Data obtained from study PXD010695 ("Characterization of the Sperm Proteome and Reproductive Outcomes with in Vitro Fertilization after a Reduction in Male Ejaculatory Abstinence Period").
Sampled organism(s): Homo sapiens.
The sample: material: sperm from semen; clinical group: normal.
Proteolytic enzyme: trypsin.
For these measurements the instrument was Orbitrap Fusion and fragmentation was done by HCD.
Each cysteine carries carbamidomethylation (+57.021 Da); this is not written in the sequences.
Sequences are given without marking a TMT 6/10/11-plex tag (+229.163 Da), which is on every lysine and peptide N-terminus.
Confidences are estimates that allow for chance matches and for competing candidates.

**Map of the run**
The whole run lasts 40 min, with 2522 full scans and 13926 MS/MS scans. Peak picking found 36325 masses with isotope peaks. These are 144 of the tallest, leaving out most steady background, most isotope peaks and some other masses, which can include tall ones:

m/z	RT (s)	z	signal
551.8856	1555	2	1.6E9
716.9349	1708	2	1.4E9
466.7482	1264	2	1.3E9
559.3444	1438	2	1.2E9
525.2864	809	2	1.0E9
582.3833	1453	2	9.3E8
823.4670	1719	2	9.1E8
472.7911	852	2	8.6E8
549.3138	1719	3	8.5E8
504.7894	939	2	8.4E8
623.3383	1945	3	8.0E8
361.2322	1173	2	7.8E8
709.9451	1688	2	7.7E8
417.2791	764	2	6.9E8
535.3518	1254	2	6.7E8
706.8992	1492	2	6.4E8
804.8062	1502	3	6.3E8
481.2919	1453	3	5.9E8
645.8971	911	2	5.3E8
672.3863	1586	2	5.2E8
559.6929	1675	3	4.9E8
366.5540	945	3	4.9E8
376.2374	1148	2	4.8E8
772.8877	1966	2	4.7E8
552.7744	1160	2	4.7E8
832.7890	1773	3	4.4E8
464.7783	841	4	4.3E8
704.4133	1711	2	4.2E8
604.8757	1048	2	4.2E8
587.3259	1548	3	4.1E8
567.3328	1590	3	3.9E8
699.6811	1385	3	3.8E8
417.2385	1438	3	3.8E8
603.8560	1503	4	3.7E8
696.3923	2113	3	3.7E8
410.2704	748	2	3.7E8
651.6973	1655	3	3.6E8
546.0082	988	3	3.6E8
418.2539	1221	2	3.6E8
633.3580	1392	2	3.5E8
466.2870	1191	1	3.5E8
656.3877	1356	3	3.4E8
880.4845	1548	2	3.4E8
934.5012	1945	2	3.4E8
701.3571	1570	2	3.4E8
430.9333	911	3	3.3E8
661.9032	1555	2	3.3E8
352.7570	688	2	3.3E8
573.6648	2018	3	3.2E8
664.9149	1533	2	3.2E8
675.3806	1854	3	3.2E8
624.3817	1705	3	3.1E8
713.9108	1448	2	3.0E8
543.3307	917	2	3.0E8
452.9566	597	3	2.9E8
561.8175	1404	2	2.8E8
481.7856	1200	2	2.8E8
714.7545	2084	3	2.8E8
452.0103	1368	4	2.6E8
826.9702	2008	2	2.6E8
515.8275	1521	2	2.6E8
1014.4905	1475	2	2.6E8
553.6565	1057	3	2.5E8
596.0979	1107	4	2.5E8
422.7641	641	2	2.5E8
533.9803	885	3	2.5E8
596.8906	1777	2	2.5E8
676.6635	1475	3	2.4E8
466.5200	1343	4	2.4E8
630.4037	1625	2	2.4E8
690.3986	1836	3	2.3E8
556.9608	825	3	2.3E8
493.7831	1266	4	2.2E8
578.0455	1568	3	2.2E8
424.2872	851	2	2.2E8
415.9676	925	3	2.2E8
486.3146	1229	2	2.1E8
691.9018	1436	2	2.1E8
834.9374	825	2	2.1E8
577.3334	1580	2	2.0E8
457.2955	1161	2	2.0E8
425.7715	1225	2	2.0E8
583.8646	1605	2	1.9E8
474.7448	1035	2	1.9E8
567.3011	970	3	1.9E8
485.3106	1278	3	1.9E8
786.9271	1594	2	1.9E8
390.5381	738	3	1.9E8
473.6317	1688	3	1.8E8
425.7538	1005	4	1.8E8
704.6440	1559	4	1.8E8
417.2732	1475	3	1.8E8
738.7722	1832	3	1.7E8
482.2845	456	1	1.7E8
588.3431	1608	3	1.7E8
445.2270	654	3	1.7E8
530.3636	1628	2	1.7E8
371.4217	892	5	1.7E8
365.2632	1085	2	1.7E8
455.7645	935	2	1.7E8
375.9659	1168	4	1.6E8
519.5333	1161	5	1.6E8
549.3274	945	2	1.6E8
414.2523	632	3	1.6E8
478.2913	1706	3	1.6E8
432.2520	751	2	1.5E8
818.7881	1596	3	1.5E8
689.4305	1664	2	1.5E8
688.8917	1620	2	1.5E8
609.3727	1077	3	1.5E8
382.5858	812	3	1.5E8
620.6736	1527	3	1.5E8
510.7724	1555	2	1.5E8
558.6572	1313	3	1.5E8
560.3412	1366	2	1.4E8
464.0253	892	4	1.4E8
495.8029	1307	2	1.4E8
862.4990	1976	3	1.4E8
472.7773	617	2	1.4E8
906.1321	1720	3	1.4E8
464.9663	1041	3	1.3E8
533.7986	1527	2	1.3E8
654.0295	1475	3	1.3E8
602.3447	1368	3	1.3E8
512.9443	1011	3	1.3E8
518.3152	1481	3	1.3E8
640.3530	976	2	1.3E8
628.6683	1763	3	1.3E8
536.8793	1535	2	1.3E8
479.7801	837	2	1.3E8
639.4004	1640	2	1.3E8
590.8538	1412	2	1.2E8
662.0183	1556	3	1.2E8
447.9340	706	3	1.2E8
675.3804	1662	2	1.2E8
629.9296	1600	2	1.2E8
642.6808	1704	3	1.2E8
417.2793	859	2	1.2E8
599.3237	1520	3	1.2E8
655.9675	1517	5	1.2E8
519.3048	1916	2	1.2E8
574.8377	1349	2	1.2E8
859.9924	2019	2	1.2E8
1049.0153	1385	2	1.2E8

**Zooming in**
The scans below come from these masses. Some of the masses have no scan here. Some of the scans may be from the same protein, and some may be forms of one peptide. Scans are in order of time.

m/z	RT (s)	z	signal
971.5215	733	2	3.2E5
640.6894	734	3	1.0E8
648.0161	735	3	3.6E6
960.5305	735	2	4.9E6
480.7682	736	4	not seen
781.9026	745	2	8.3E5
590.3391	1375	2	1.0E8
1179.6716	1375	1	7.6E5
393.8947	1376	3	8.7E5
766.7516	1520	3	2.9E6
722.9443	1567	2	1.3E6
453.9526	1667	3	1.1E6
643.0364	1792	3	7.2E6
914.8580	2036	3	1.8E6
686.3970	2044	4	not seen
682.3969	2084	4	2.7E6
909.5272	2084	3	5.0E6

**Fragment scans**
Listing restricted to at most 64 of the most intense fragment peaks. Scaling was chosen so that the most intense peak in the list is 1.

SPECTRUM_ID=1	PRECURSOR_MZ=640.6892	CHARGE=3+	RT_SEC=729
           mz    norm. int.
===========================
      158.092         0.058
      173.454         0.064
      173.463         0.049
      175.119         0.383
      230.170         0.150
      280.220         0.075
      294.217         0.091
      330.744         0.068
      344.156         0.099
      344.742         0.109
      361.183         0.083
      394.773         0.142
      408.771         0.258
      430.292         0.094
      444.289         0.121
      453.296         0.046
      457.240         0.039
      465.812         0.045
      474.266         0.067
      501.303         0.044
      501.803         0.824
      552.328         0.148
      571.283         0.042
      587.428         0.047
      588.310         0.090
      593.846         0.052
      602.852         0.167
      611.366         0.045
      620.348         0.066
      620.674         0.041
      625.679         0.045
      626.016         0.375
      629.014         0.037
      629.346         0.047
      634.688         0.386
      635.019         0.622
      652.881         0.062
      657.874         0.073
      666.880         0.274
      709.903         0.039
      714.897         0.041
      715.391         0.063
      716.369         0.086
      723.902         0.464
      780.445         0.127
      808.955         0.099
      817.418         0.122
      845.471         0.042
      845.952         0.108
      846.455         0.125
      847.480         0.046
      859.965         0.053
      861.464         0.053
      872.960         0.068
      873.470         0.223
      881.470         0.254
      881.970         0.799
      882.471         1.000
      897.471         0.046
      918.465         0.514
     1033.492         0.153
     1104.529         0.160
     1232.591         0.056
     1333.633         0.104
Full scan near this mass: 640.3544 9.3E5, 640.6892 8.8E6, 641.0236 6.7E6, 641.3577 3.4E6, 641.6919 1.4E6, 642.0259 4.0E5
Best candidate: KTQADTTQNLGER (99%)
Matched peaks: y1 = 175.119; y3 = 361.183; y4 = 474.266; y5 = 588.310; y6 = 716.369; y7 = 817.418; y8 = 918.465; y9 = 1033.492; y10 = 1104.529; y11 = 1232.591; y12 = 1333.633; b1 = 587.428; b1++ = 294.217; b2++ = 344.742; b3++ = 408.771; b4++ = 444.289; b5++ = 501.803; b6++ = 552.328; b7++ = 602.852; b8++ = 666.880; b9++ = 723.902; b10++ = 780.445; b11++ = 808.955; b12++ = 873.470; y1-NH3 = 158.092; y3-NH3 = 344.156; y4-NH3 = 457.240; y5-NH3 = 571.283; b7-H2O++ = 593.846; b8-H2O++ = 657.874; b9-H2O++ = 714.897; b9-NH3++ = 715.391; parent-H2O+++ = 634.688; parent-NH3+++ = 635.019; whole tag = 230.170

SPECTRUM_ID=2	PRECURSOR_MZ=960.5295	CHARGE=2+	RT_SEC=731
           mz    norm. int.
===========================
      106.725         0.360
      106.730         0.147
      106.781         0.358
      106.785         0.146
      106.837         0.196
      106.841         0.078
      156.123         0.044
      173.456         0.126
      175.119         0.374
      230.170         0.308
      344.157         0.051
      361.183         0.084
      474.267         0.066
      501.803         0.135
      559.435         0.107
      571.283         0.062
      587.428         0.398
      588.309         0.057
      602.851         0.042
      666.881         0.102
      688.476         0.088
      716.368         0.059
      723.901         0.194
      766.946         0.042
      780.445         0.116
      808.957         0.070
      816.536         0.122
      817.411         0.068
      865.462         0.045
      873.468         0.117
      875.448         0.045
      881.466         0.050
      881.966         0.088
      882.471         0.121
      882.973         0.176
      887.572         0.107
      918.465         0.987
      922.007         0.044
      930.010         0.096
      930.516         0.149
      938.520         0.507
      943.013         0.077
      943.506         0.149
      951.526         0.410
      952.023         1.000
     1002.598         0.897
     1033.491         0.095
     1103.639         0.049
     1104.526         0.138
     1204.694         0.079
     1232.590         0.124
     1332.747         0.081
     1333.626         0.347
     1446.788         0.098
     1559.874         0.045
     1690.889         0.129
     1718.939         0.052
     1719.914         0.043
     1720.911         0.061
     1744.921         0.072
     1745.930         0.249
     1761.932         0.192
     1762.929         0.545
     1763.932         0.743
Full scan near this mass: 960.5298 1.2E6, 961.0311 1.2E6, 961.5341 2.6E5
The same neutral mass as scan 1, at another charge and at about the same time. The peaks in common include that scan's y5, y6, y7, y8, y9, y10, y11 and y12.
Best candidate: KTQADTTQNLGER (99%)
Matched peaks: y1 = 175.119; y3 = 361.183; y4 = 474.267; y5 = 588.309; y6 = 716.368; y7 = 817.411; y8 = 918.465; y9 = 1033.491; y10 = 1104.526; y11 = 1232.590; y12 = 1333.626; b1 = 587.428; b2 = 688.476; b3 = 816.536; b4 = 887.572; b5 = 1002.598; b6 = 1103.639; b7 = 1204.694; b7++ = 602.851; b8 = 1332.747; b8++ = 666.881; b9 = 1446.788; b9++ = 723.901; b10 = 1559.874; b10++ = 780.445; b11++ = 808.957; b12 = 1745.930; b12++ = 873.468; y3-NH3 = 344.157; y5-NH3 = 571.283; a1 = 559.435; parent-H2O++ = 951.526; parent-NH3++ = 952.023; whole tag = 230.170

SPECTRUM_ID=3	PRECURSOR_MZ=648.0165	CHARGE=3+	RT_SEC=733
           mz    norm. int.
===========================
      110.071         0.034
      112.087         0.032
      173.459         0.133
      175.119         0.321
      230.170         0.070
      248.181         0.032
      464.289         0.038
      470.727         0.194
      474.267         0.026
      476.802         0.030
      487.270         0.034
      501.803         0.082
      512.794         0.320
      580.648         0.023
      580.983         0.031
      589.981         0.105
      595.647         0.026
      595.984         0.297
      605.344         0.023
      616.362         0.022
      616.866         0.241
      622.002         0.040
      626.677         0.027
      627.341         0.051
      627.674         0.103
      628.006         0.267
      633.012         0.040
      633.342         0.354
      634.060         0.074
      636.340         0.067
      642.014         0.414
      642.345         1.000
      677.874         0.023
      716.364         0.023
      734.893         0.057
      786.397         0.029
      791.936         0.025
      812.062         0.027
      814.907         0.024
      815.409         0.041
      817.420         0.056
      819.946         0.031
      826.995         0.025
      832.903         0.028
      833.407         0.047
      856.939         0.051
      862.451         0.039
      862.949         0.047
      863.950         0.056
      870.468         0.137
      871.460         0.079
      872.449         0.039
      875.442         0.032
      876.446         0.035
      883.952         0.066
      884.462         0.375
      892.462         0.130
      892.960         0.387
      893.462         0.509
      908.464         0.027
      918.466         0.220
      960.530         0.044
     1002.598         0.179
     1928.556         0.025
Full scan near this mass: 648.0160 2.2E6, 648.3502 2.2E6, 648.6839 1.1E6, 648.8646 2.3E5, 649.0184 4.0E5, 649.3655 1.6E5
Relative to scan 1, this peptide measures about 21.98 Da heavier. The peaks in common include that scan's y1, y4, y6, y7 and y8. Moved by the same mass, divided by the ion's charge: that scan's b5++ to 512.794, b8++ to 677.874, b9++ to 734.893, b11++ to 819.946, b12++ to 884.462.
Best candidate: KTQADTTQNLGER with a sodium ion in place of a proton (+21.982 Da); the site is not settled (90%)
Matched peaks: y1 = 175.119; y4 = 474.267; y6 = 716.364; y7 = 817.420; y8 = 918.466; b5++ = 512.794; b8++ = 677.874; b9++ = 734.893; b11++ = 819.946; b12++ = 884.462; parent-H2O+++ = 642.014; parent-NH3+++ = 642.345; immonium R-NH3 = 112.087; whole tag = 230.170

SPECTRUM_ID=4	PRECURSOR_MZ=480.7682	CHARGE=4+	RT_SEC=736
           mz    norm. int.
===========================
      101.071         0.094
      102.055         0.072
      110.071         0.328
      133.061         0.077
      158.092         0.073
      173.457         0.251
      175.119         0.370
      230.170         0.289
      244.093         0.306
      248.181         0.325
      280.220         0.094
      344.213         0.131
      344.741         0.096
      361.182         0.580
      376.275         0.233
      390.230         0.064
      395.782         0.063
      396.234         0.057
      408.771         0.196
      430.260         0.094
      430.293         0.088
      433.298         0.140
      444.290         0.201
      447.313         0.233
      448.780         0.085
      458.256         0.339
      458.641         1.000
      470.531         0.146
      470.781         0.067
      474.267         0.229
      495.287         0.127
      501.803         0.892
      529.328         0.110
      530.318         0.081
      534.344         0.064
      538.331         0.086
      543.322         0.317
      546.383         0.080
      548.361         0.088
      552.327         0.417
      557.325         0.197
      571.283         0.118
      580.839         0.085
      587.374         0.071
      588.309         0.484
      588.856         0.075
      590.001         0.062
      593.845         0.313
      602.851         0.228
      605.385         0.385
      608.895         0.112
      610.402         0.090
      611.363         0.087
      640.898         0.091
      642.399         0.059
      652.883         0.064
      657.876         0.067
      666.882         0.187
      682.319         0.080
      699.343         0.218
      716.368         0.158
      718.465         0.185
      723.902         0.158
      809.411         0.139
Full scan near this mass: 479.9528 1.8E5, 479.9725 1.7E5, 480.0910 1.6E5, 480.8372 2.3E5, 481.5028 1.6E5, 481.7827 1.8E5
Same neutral mass as scan 2, in a different charge state and at about the same time. The peaks in common include scan 2's b7++, b8++, b9++, y1, y3, y4, y5 and y6.
Best candidate: KTQADTTQNLGER (99%)
Matched peaks: y1 = 175.119; y3 = 361.182; y4 = 474.267; y5 = 588.309; y6 = 716.368; b2++ = 344.741; b3++ = 408.771; b4++ = 444.290; b5++ = 501.803; b6++ = 552.327; b7++ = 602.851; b8++ = 666.882; b9++ = 723.902; y1-NH3 = 158.092; y5-NH3 = 571.283; y6-NH3 = 699.343; b6-H2O++ = 543.322; b7-H2O++ = 593.845; b8-H2O++ = 657.876; immonium Q = 101.071; immonium E = 102.055; whole tag = 230.170

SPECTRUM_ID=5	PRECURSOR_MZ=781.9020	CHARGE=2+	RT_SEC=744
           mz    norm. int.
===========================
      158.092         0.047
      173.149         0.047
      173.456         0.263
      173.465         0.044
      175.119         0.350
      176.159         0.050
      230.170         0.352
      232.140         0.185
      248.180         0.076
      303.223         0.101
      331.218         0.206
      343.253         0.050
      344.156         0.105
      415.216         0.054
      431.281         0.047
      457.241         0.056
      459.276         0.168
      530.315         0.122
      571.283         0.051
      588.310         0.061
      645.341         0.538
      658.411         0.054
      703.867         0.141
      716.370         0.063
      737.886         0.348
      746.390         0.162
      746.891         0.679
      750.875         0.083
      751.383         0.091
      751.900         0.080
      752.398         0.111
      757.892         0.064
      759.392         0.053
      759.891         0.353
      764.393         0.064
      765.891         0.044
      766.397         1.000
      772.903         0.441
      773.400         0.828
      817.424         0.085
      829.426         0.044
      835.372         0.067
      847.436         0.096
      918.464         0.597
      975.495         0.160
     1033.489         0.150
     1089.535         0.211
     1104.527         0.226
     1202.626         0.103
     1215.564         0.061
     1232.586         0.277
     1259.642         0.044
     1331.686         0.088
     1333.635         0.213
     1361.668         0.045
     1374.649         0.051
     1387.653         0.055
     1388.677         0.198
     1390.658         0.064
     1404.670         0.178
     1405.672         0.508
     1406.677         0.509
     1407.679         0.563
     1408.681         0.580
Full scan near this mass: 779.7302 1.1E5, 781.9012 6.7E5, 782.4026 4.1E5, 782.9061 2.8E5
Compared with scan 4, this peptide measures about 357.25 Da lighter. The peaks in common include scan 4's y1, y5 and y6.
Best candidate: TQADTTQNLGER (99%)
Matched peaks: y1 = 175.119; y5 = 588.310; y6 = 716.370; y7 = 817.424; y8 = 918.464; y9 = 1033.489; y10 = 1104.527; y11 = 1232.586; b1 = 331.218; b2 = 459.276; b3 = 530.315; b4 = 645.341; b5 = 746.390; b6 = 847.436; b7 = 975.495; b8 = 1089.535; b9 = 1202.626; b10 = 1259.642; b11 = 1388.677; y1-NH3 = 158.092; y3-NH3 = 344.156; y4-NH3 = 457.241; y5-NH3 = 571.283; y11-NH3 = 1215.564; b6-H2O = 829.426; a1 = 303.223; a2 = 431.281; parent-H2O++ = 772.903; whole tag = 230.170

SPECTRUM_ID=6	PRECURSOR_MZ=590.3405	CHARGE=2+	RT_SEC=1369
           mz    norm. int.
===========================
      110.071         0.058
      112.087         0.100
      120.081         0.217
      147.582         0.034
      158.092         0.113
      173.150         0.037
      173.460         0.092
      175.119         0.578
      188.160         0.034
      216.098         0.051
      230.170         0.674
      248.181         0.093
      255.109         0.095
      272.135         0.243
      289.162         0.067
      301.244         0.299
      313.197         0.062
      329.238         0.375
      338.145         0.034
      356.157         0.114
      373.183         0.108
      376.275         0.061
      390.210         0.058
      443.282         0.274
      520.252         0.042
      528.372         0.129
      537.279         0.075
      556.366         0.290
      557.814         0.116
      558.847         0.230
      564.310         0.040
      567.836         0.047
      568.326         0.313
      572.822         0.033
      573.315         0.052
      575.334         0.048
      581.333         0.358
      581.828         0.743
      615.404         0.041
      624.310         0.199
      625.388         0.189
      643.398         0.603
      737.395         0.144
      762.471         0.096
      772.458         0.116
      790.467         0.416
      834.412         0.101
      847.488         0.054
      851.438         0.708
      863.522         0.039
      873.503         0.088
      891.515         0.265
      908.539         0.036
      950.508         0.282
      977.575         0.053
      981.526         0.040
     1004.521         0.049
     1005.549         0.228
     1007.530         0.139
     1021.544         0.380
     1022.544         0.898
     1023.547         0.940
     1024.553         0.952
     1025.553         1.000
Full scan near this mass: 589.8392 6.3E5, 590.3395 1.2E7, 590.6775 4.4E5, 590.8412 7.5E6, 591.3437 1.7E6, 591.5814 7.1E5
Best candidate: VNLSFTNR (99%)
Matched peaks: y1 = 175.119; y2 = 289.162; y3 = 390.210; y4 = 537.279; y5 = 624.310; y6 = 737.395; y7 = 851.438; b1 = 329.238; b2 = 443.282; b3 = 556.366; b4 = 643.398; b5 = 790.467; b6 = 891.515; b7 = 1005.549; y1-NH3 = 158.092; y2-NH3 = 272.135; y3-NH3 = 373.183; y4-NH3 = 520.252; y7-NH3 = 834.412; b4-H2O = 625.388; b5-H2O = 772.458; b6-H2O = 873.503; a1 = 301.244; a3 = 528.372; a4 = 615.404; a5 = 762.471; a6 = 863.522; parent-H2O++ = 581.333; parent-NH3++ = 581.828; int. TN = 216.098; immonium R-NH3 = 112.087; immonium F = 120.081; whole tag = 230.170

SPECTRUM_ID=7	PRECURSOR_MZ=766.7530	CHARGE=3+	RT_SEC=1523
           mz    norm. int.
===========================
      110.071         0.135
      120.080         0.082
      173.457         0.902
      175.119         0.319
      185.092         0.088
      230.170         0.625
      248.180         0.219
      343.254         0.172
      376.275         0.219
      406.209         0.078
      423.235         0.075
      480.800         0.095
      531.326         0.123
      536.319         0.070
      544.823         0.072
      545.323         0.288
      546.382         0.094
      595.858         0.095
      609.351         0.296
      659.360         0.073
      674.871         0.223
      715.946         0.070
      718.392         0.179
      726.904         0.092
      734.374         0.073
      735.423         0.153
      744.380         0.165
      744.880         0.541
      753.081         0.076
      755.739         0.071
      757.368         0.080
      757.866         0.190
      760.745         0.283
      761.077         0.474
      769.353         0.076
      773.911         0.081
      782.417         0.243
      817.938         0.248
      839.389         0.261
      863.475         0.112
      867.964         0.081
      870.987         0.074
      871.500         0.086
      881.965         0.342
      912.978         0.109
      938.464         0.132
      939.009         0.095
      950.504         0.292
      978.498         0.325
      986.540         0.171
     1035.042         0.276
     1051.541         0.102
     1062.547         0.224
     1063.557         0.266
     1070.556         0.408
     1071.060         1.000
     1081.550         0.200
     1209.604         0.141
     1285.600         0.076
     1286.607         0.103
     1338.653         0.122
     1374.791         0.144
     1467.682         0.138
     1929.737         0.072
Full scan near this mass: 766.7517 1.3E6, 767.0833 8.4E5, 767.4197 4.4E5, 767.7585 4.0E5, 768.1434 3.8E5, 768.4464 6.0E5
Best candidate: LMKEEQMSQAQLFTR (99%)
Matched peaks: y1 = 175.119; y3 = 423.235; y4 = 536.319; y6 = 735.423; y7 = 863.475; y8 = 950.504; y9 = 1081.550; y10 = 1209.604; y11 = 1338.653; y12 = 1467.682; y13++ = 912.978; y14++ = 978.498; b1 = 343.254; b4++ = 480.800; b5++ = 545.323; b6++ = 609.351; b7++ = 674.871; b8++ = 718.392; b9++ = 782.417; b10++ = 817.938; b11++ = 881.965; y3-NH3 = 406.209; b9-NH3++ = 773.911; parent-H2O+++ = 760.745; parent-NH3+++ = 761.077; immonium F = 120.080; whole tag = 230.170

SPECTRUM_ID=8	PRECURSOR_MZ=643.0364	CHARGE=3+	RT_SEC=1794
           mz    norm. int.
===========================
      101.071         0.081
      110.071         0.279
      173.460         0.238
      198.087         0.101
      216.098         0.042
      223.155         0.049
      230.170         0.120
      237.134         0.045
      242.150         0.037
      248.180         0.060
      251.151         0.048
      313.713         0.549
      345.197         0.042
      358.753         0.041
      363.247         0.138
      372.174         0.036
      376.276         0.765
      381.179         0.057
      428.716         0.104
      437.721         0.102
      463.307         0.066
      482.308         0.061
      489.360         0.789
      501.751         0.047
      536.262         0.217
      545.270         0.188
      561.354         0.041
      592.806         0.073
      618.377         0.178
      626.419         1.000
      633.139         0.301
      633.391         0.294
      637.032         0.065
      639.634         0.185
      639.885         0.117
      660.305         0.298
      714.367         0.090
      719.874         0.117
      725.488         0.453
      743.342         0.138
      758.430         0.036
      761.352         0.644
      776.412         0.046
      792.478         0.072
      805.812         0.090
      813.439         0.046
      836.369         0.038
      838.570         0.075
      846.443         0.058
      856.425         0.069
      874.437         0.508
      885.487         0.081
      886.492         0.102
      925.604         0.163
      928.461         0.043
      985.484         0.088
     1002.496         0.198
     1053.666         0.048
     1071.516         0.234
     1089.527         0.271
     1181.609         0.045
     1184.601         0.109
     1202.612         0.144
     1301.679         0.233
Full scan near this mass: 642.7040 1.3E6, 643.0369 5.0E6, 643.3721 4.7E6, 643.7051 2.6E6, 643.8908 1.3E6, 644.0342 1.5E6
Best candidate: DAEDTLQSLVHIK (99%)
Matched peaks: y1 = 376.276; y2 = 489.360; y3 = 626.419; y3++ = 313.713; y4 = 725.488; y4++ = 363.247; y5 = 838.570; y6 = 925.604; y6++ = 463.307; y7 = 1053.666; b1 = 345.197; b4 = 660.305; b5 = 761.352; b6 = 874.437; b7 = 1002.496; b8 = 1089.527; b9 = 1202.612; b10 = 1301.679; b11++ = 719.874; b12++ = 776.412; b5-H2O = 743.342; b6-H2O = 856.425; b8-H2O = 1071.516; b9-H2O = 1184.601; a6 = 846.443; parent-H2O+++ = 637.032; int. QS-H2O = 198.087; int. QS = 216.098; int. HI-CO = 223.155; int. VH = 237.134; int. LQ = 242.150; int. HI = 251.151; immonium Q = 101.071; immonium H = 110.071; whole tag = 230.170

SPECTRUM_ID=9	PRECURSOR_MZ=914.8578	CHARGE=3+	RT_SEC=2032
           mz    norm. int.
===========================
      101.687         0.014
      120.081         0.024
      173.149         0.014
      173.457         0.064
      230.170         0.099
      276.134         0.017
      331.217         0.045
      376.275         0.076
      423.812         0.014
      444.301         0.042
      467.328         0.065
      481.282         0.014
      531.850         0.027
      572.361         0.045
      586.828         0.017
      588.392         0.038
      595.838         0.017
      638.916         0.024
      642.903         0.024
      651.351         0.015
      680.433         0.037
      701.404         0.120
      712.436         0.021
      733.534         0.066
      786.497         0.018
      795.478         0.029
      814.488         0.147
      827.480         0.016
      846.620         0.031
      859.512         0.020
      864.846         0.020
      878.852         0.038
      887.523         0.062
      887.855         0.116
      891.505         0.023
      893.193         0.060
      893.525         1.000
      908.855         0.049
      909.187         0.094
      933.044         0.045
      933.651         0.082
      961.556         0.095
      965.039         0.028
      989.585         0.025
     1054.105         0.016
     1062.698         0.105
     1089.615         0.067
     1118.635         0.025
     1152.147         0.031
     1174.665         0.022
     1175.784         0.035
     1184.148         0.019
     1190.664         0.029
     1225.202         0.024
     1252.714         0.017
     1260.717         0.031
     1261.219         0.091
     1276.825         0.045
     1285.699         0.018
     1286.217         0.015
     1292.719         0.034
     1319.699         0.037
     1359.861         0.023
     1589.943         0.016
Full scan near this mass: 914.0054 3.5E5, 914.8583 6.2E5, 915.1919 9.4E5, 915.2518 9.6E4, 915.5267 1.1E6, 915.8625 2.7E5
Best candidate: TLQEIFQTEM[Oxidation]TIESIKK (99%)
Matched peaks: y1 = 376.275; y2 = 733.534; y3 = 846.620; y3++ = 423.812; y4 = 933.651; y4++ = 467.328; y5 = 1062.698; y5++ = 531.850; y6 = 1175.784; y6++ = 588.392; y7 = 1276.825; y7++ = 638.916; y8++ = 712.436; y10++ = 827.480; y11++ = 891.505; y12++ = 965.039; b1 = 331.217; b2 = 444.301; b3 = 572.361; b4 = 701.404; b5 = 814.488; b6 = 961.556; b7 = 1089.615; b8 = 1190.664; b9 = 1319.699; b16++ = 1184.148; y8-CH4SO = 1359.861; y8-CH4SO++ = 680.433; y10-CH4SO = 1589.943; y10-CH4SO++ = 795.478; y11-CH4SO++ = 859.512; y12-CH4SO++ = 933.044; a5 = 786.497; parent-CH4SO+++ = 893.525; parent-H2O+++ = 908.855; parent-NH3+++ = 909.187; int. FQ = 276.134; immonium F = 120.081; whole tag = 230.170

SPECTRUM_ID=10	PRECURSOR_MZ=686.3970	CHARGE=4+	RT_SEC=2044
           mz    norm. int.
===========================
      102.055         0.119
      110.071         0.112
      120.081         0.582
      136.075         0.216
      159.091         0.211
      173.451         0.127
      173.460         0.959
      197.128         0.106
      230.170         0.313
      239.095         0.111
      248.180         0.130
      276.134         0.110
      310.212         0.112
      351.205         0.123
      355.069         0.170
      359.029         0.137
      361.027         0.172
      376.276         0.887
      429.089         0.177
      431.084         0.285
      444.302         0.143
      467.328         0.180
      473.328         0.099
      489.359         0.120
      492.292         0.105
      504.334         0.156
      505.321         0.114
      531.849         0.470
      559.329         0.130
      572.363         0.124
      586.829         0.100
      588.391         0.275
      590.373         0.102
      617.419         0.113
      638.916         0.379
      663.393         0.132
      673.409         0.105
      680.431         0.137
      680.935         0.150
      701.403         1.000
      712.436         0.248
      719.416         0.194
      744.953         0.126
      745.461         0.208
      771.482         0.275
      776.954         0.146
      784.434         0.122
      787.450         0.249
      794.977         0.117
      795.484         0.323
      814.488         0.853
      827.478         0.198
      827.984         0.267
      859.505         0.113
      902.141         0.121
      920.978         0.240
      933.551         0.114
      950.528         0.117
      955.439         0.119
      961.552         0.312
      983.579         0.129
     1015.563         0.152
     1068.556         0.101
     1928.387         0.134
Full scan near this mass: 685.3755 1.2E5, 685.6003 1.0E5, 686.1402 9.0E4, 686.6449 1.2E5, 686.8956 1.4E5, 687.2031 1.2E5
Same neutral mass as scan 9, in a different charge state and at about the same time. The peaks in common include that scan's b6, y1, y4++, y5++, y6++, y7++, y8++ and y10++.
Best candidate: TLQEIFQTEM[Oxidation]TIESIKK (98%)
Matched peaks: y1 = 376.276; y4++ = 467.328; y5++ = 531.849; y6++ = 588.391; y7++ = 638.916; y8++ = 712.436; y9++ = 776.954; y10++ = 827.478; b2 = 444.302; b3 = 572.363; b4 = 701.403; b5 = 814.488; b6 = 961.552; y8-CH4SO++ = 680.431; y9-CH4SO++ = 744.953; y10-CH4SO++ = 795.484; a4 = 673.409; int. FQ = 276.134; immonium E = 102.055; immonium F = 120.081; whole tag = 230.170; y8-CH4SO++ iso1 = 680.935; y9-CH4SO++ iso1 = 745.461; y10++ iso1 = 827.984

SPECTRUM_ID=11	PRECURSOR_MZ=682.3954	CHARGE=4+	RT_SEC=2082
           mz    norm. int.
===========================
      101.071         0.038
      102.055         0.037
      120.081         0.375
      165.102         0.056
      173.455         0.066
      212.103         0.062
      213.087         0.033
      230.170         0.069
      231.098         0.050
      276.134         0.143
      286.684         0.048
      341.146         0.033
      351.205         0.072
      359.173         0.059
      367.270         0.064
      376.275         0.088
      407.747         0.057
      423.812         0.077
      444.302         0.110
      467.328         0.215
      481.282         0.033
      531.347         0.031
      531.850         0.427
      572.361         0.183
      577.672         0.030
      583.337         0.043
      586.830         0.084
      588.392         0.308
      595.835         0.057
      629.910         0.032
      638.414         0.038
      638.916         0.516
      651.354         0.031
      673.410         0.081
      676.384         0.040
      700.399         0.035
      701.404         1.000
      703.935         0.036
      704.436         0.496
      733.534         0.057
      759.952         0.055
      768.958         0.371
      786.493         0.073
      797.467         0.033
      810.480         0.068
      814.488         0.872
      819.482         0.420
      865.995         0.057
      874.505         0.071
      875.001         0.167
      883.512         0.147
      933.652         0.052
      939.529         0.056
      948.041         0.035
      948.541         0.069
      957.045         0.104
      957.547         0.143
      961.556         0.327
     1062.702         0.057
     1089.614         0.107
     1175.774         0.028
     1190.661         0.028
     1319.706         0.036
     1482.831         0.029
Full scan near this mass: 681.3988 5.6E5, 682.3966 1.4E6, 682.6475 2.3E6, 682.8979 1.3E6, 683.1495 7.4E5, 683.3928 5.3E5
Relative to scan 9, the neutral mass is about 16.00 Da lighter. Shared peaks include scan 9's y3++, y4, y4++, y5, y5++, y6, y6++ and y7++. Moved by the same mass, divided by the ion's charge: that scan's y8++ to 704.436, y10++ to 819.482, y11++ to 883.512, y12++ to 957.045.
Best candidate: TLQEIFQTEMTIESIKK (99%)
Matched peaks: y1 = 376.275; y2 = 733.534; y2++ = 367.270; y3++ = 423.812; y4 = 933.652; y4++ = 467.328; y5 = 1062.702; y5++ = 531.850; y6 = 1175.774; y6++ = 588.392; y7++ = 638.916; y8++ = 704.436; y9++ = 768.958; y10++ = 819.482; y11++ = 883.512; y12++ = 957.045; b2 = 444.302; b3 = 572.361; b4 = 701.404; b5 = 814.488; b6 = 961.556; b7 = 1089.614; b8 = 1190.661; b9 = 1319.706; y7-H2O++ = 629.910; y9-H2O++ = 759.952; y10-H2O++ = 810.480; y11-H2O++ = 874.505; y11-NH3++ = 875.001; y12-H2O++ = 948.041; b5-NH3 = 797.467; a4 = 673.410; a5 = 786.493; int. TE-H2O = 213.087; int. TE = 231.098; int. FQ = 276.134; immonium Q = 101.071; immonium E = 102.055; immonium F = 120.081; whole tag = 230.170; y12-H2O++ iso1 = 948.541; y12++ iso1 = 957.547

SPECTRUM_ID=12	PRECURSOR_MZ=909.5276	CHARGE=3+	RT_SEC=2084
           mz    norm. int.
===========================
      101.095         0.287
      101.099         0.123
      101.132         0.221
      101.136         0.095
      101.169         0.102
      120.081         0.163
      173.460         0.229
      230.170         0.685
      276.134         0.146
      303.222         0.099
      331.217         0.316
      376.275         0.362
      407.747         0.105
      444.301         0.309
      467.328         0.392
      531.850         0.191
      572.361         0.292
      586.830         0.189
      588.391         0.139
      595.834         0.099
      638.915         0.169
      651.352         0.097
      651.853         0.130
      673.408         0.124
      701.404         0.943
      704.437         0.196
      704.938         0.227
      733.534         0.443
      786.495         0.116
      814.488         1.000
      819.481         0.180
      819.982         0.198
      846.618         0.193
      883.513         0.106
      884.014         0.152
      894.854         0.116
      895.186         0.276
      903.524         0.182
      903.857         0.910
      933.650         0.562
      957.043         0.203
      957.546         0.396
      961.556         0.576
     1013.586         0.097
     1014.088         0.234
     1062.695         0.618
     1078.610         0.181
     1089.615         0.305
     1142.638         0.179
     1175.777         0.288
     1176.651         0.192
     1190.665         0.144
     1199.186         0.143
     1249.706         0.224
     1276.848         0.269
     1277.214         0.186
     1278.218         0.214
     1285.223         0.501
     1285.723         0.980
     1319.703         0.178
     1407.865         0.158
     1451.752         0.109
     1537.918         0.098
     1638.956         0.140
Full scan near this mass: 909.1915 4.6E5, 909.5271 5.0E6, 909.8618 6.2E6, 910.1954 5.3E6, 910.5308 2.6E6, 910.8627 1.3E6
The same neutral mass as scan 11, at another charge and at about the same time. Recurring here: scan 11's y5++, y6, y6++, y7++, y8++, y10++, y11++ and y12++.
Best candidate: TLQEIFQTEMTIESIKK (99%)
Matched peaks: y1 = 376.275; y2 = 733.534; y3 = 846.618; y4 = 933.650; y4++ = 467.328; y5 = 1062.695; y5++ = 531.850; y6 = 1175.777; y6++ = 588.391; y7++ = 638.915; y8 = 1407.865; y8++ = 704.437; y10++ = 819.481; y11++ = 883.513; y12++ = 957.043; y13++ = 1013.586; b1 = 331.217; b2 = 444.301; b3 = 572.361; b4 = 701.404; b5 = 814.488; b6 = 961.556; b7 = 1089.615; b8 = 1190.665; b9 = 1319.703; a1 = 303.222; a4 = 673.408; a5 = 786.495; parent-H2O+++ = 903.524; parent-NH3+++ = 903.857; int. FQ = 276.134; immonium F = 120.081; whole tag = 230.170; y8++ iso1 = 704.938; y10++ iso1 = 819.982; y11++ iso1 = 884.014; y12++ iso1 = 957.546

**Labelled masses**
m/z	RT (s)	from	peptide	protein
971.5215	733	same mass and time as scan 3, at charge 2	KTQADTTQNLGER, carrying a sodium ion in place of a proton (+21.982 Da) at an undetermined site	TEKT3
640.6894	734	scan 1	KTQADTTQNLGER	TEKT3
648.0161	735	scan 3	KTQADTTQNLGER with a sodium ion in place of a proton (+21.982 Da); the site is not settled	TEKT3
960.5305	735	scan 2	KTQADTTQNLGER	TEKT3
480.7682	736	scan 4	KTQADTTQNLGER	TEKT3
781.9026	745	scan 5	TQADTTQNLGER	TEKT3
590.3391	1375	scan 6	VNLSFTNR	TEKT3
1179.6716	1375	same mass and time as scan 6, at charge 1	VNLSFTNR	TEKT3
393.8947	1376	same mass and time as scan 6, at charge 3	VNLSFTNR	TEKT3
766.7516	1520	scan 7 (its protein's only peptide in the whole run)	LMKEEQMSQAQLFTR	THEM4 (rests on one peptide)
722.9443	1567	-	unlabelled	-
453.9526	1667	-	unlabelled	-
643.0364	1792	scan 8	DAEDTLQSLVHIK	TEKT3
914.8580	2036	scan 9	TLQEIFQTEM[Oxidation]TIESIKK	TEKT3
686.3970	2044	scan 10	TLQEIFQTEM[Oxidation]TIESIKK	TEKT3
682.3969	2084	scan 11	TLQEIFQTEMTIESIKK	TEKT3
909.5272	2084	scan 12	TLQEIFQTEMTIESIKK	TEKT3

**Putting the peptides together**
- Scans 1, 2, 3, 4, 5, 6, 8, 9, 10, 11 and 12: 5 peptides of Tektin-3 (TEKT3, Q9BXF9). These scans cover residues 137-149, 343-350, 368-384 and 440-452 of its 490 residues.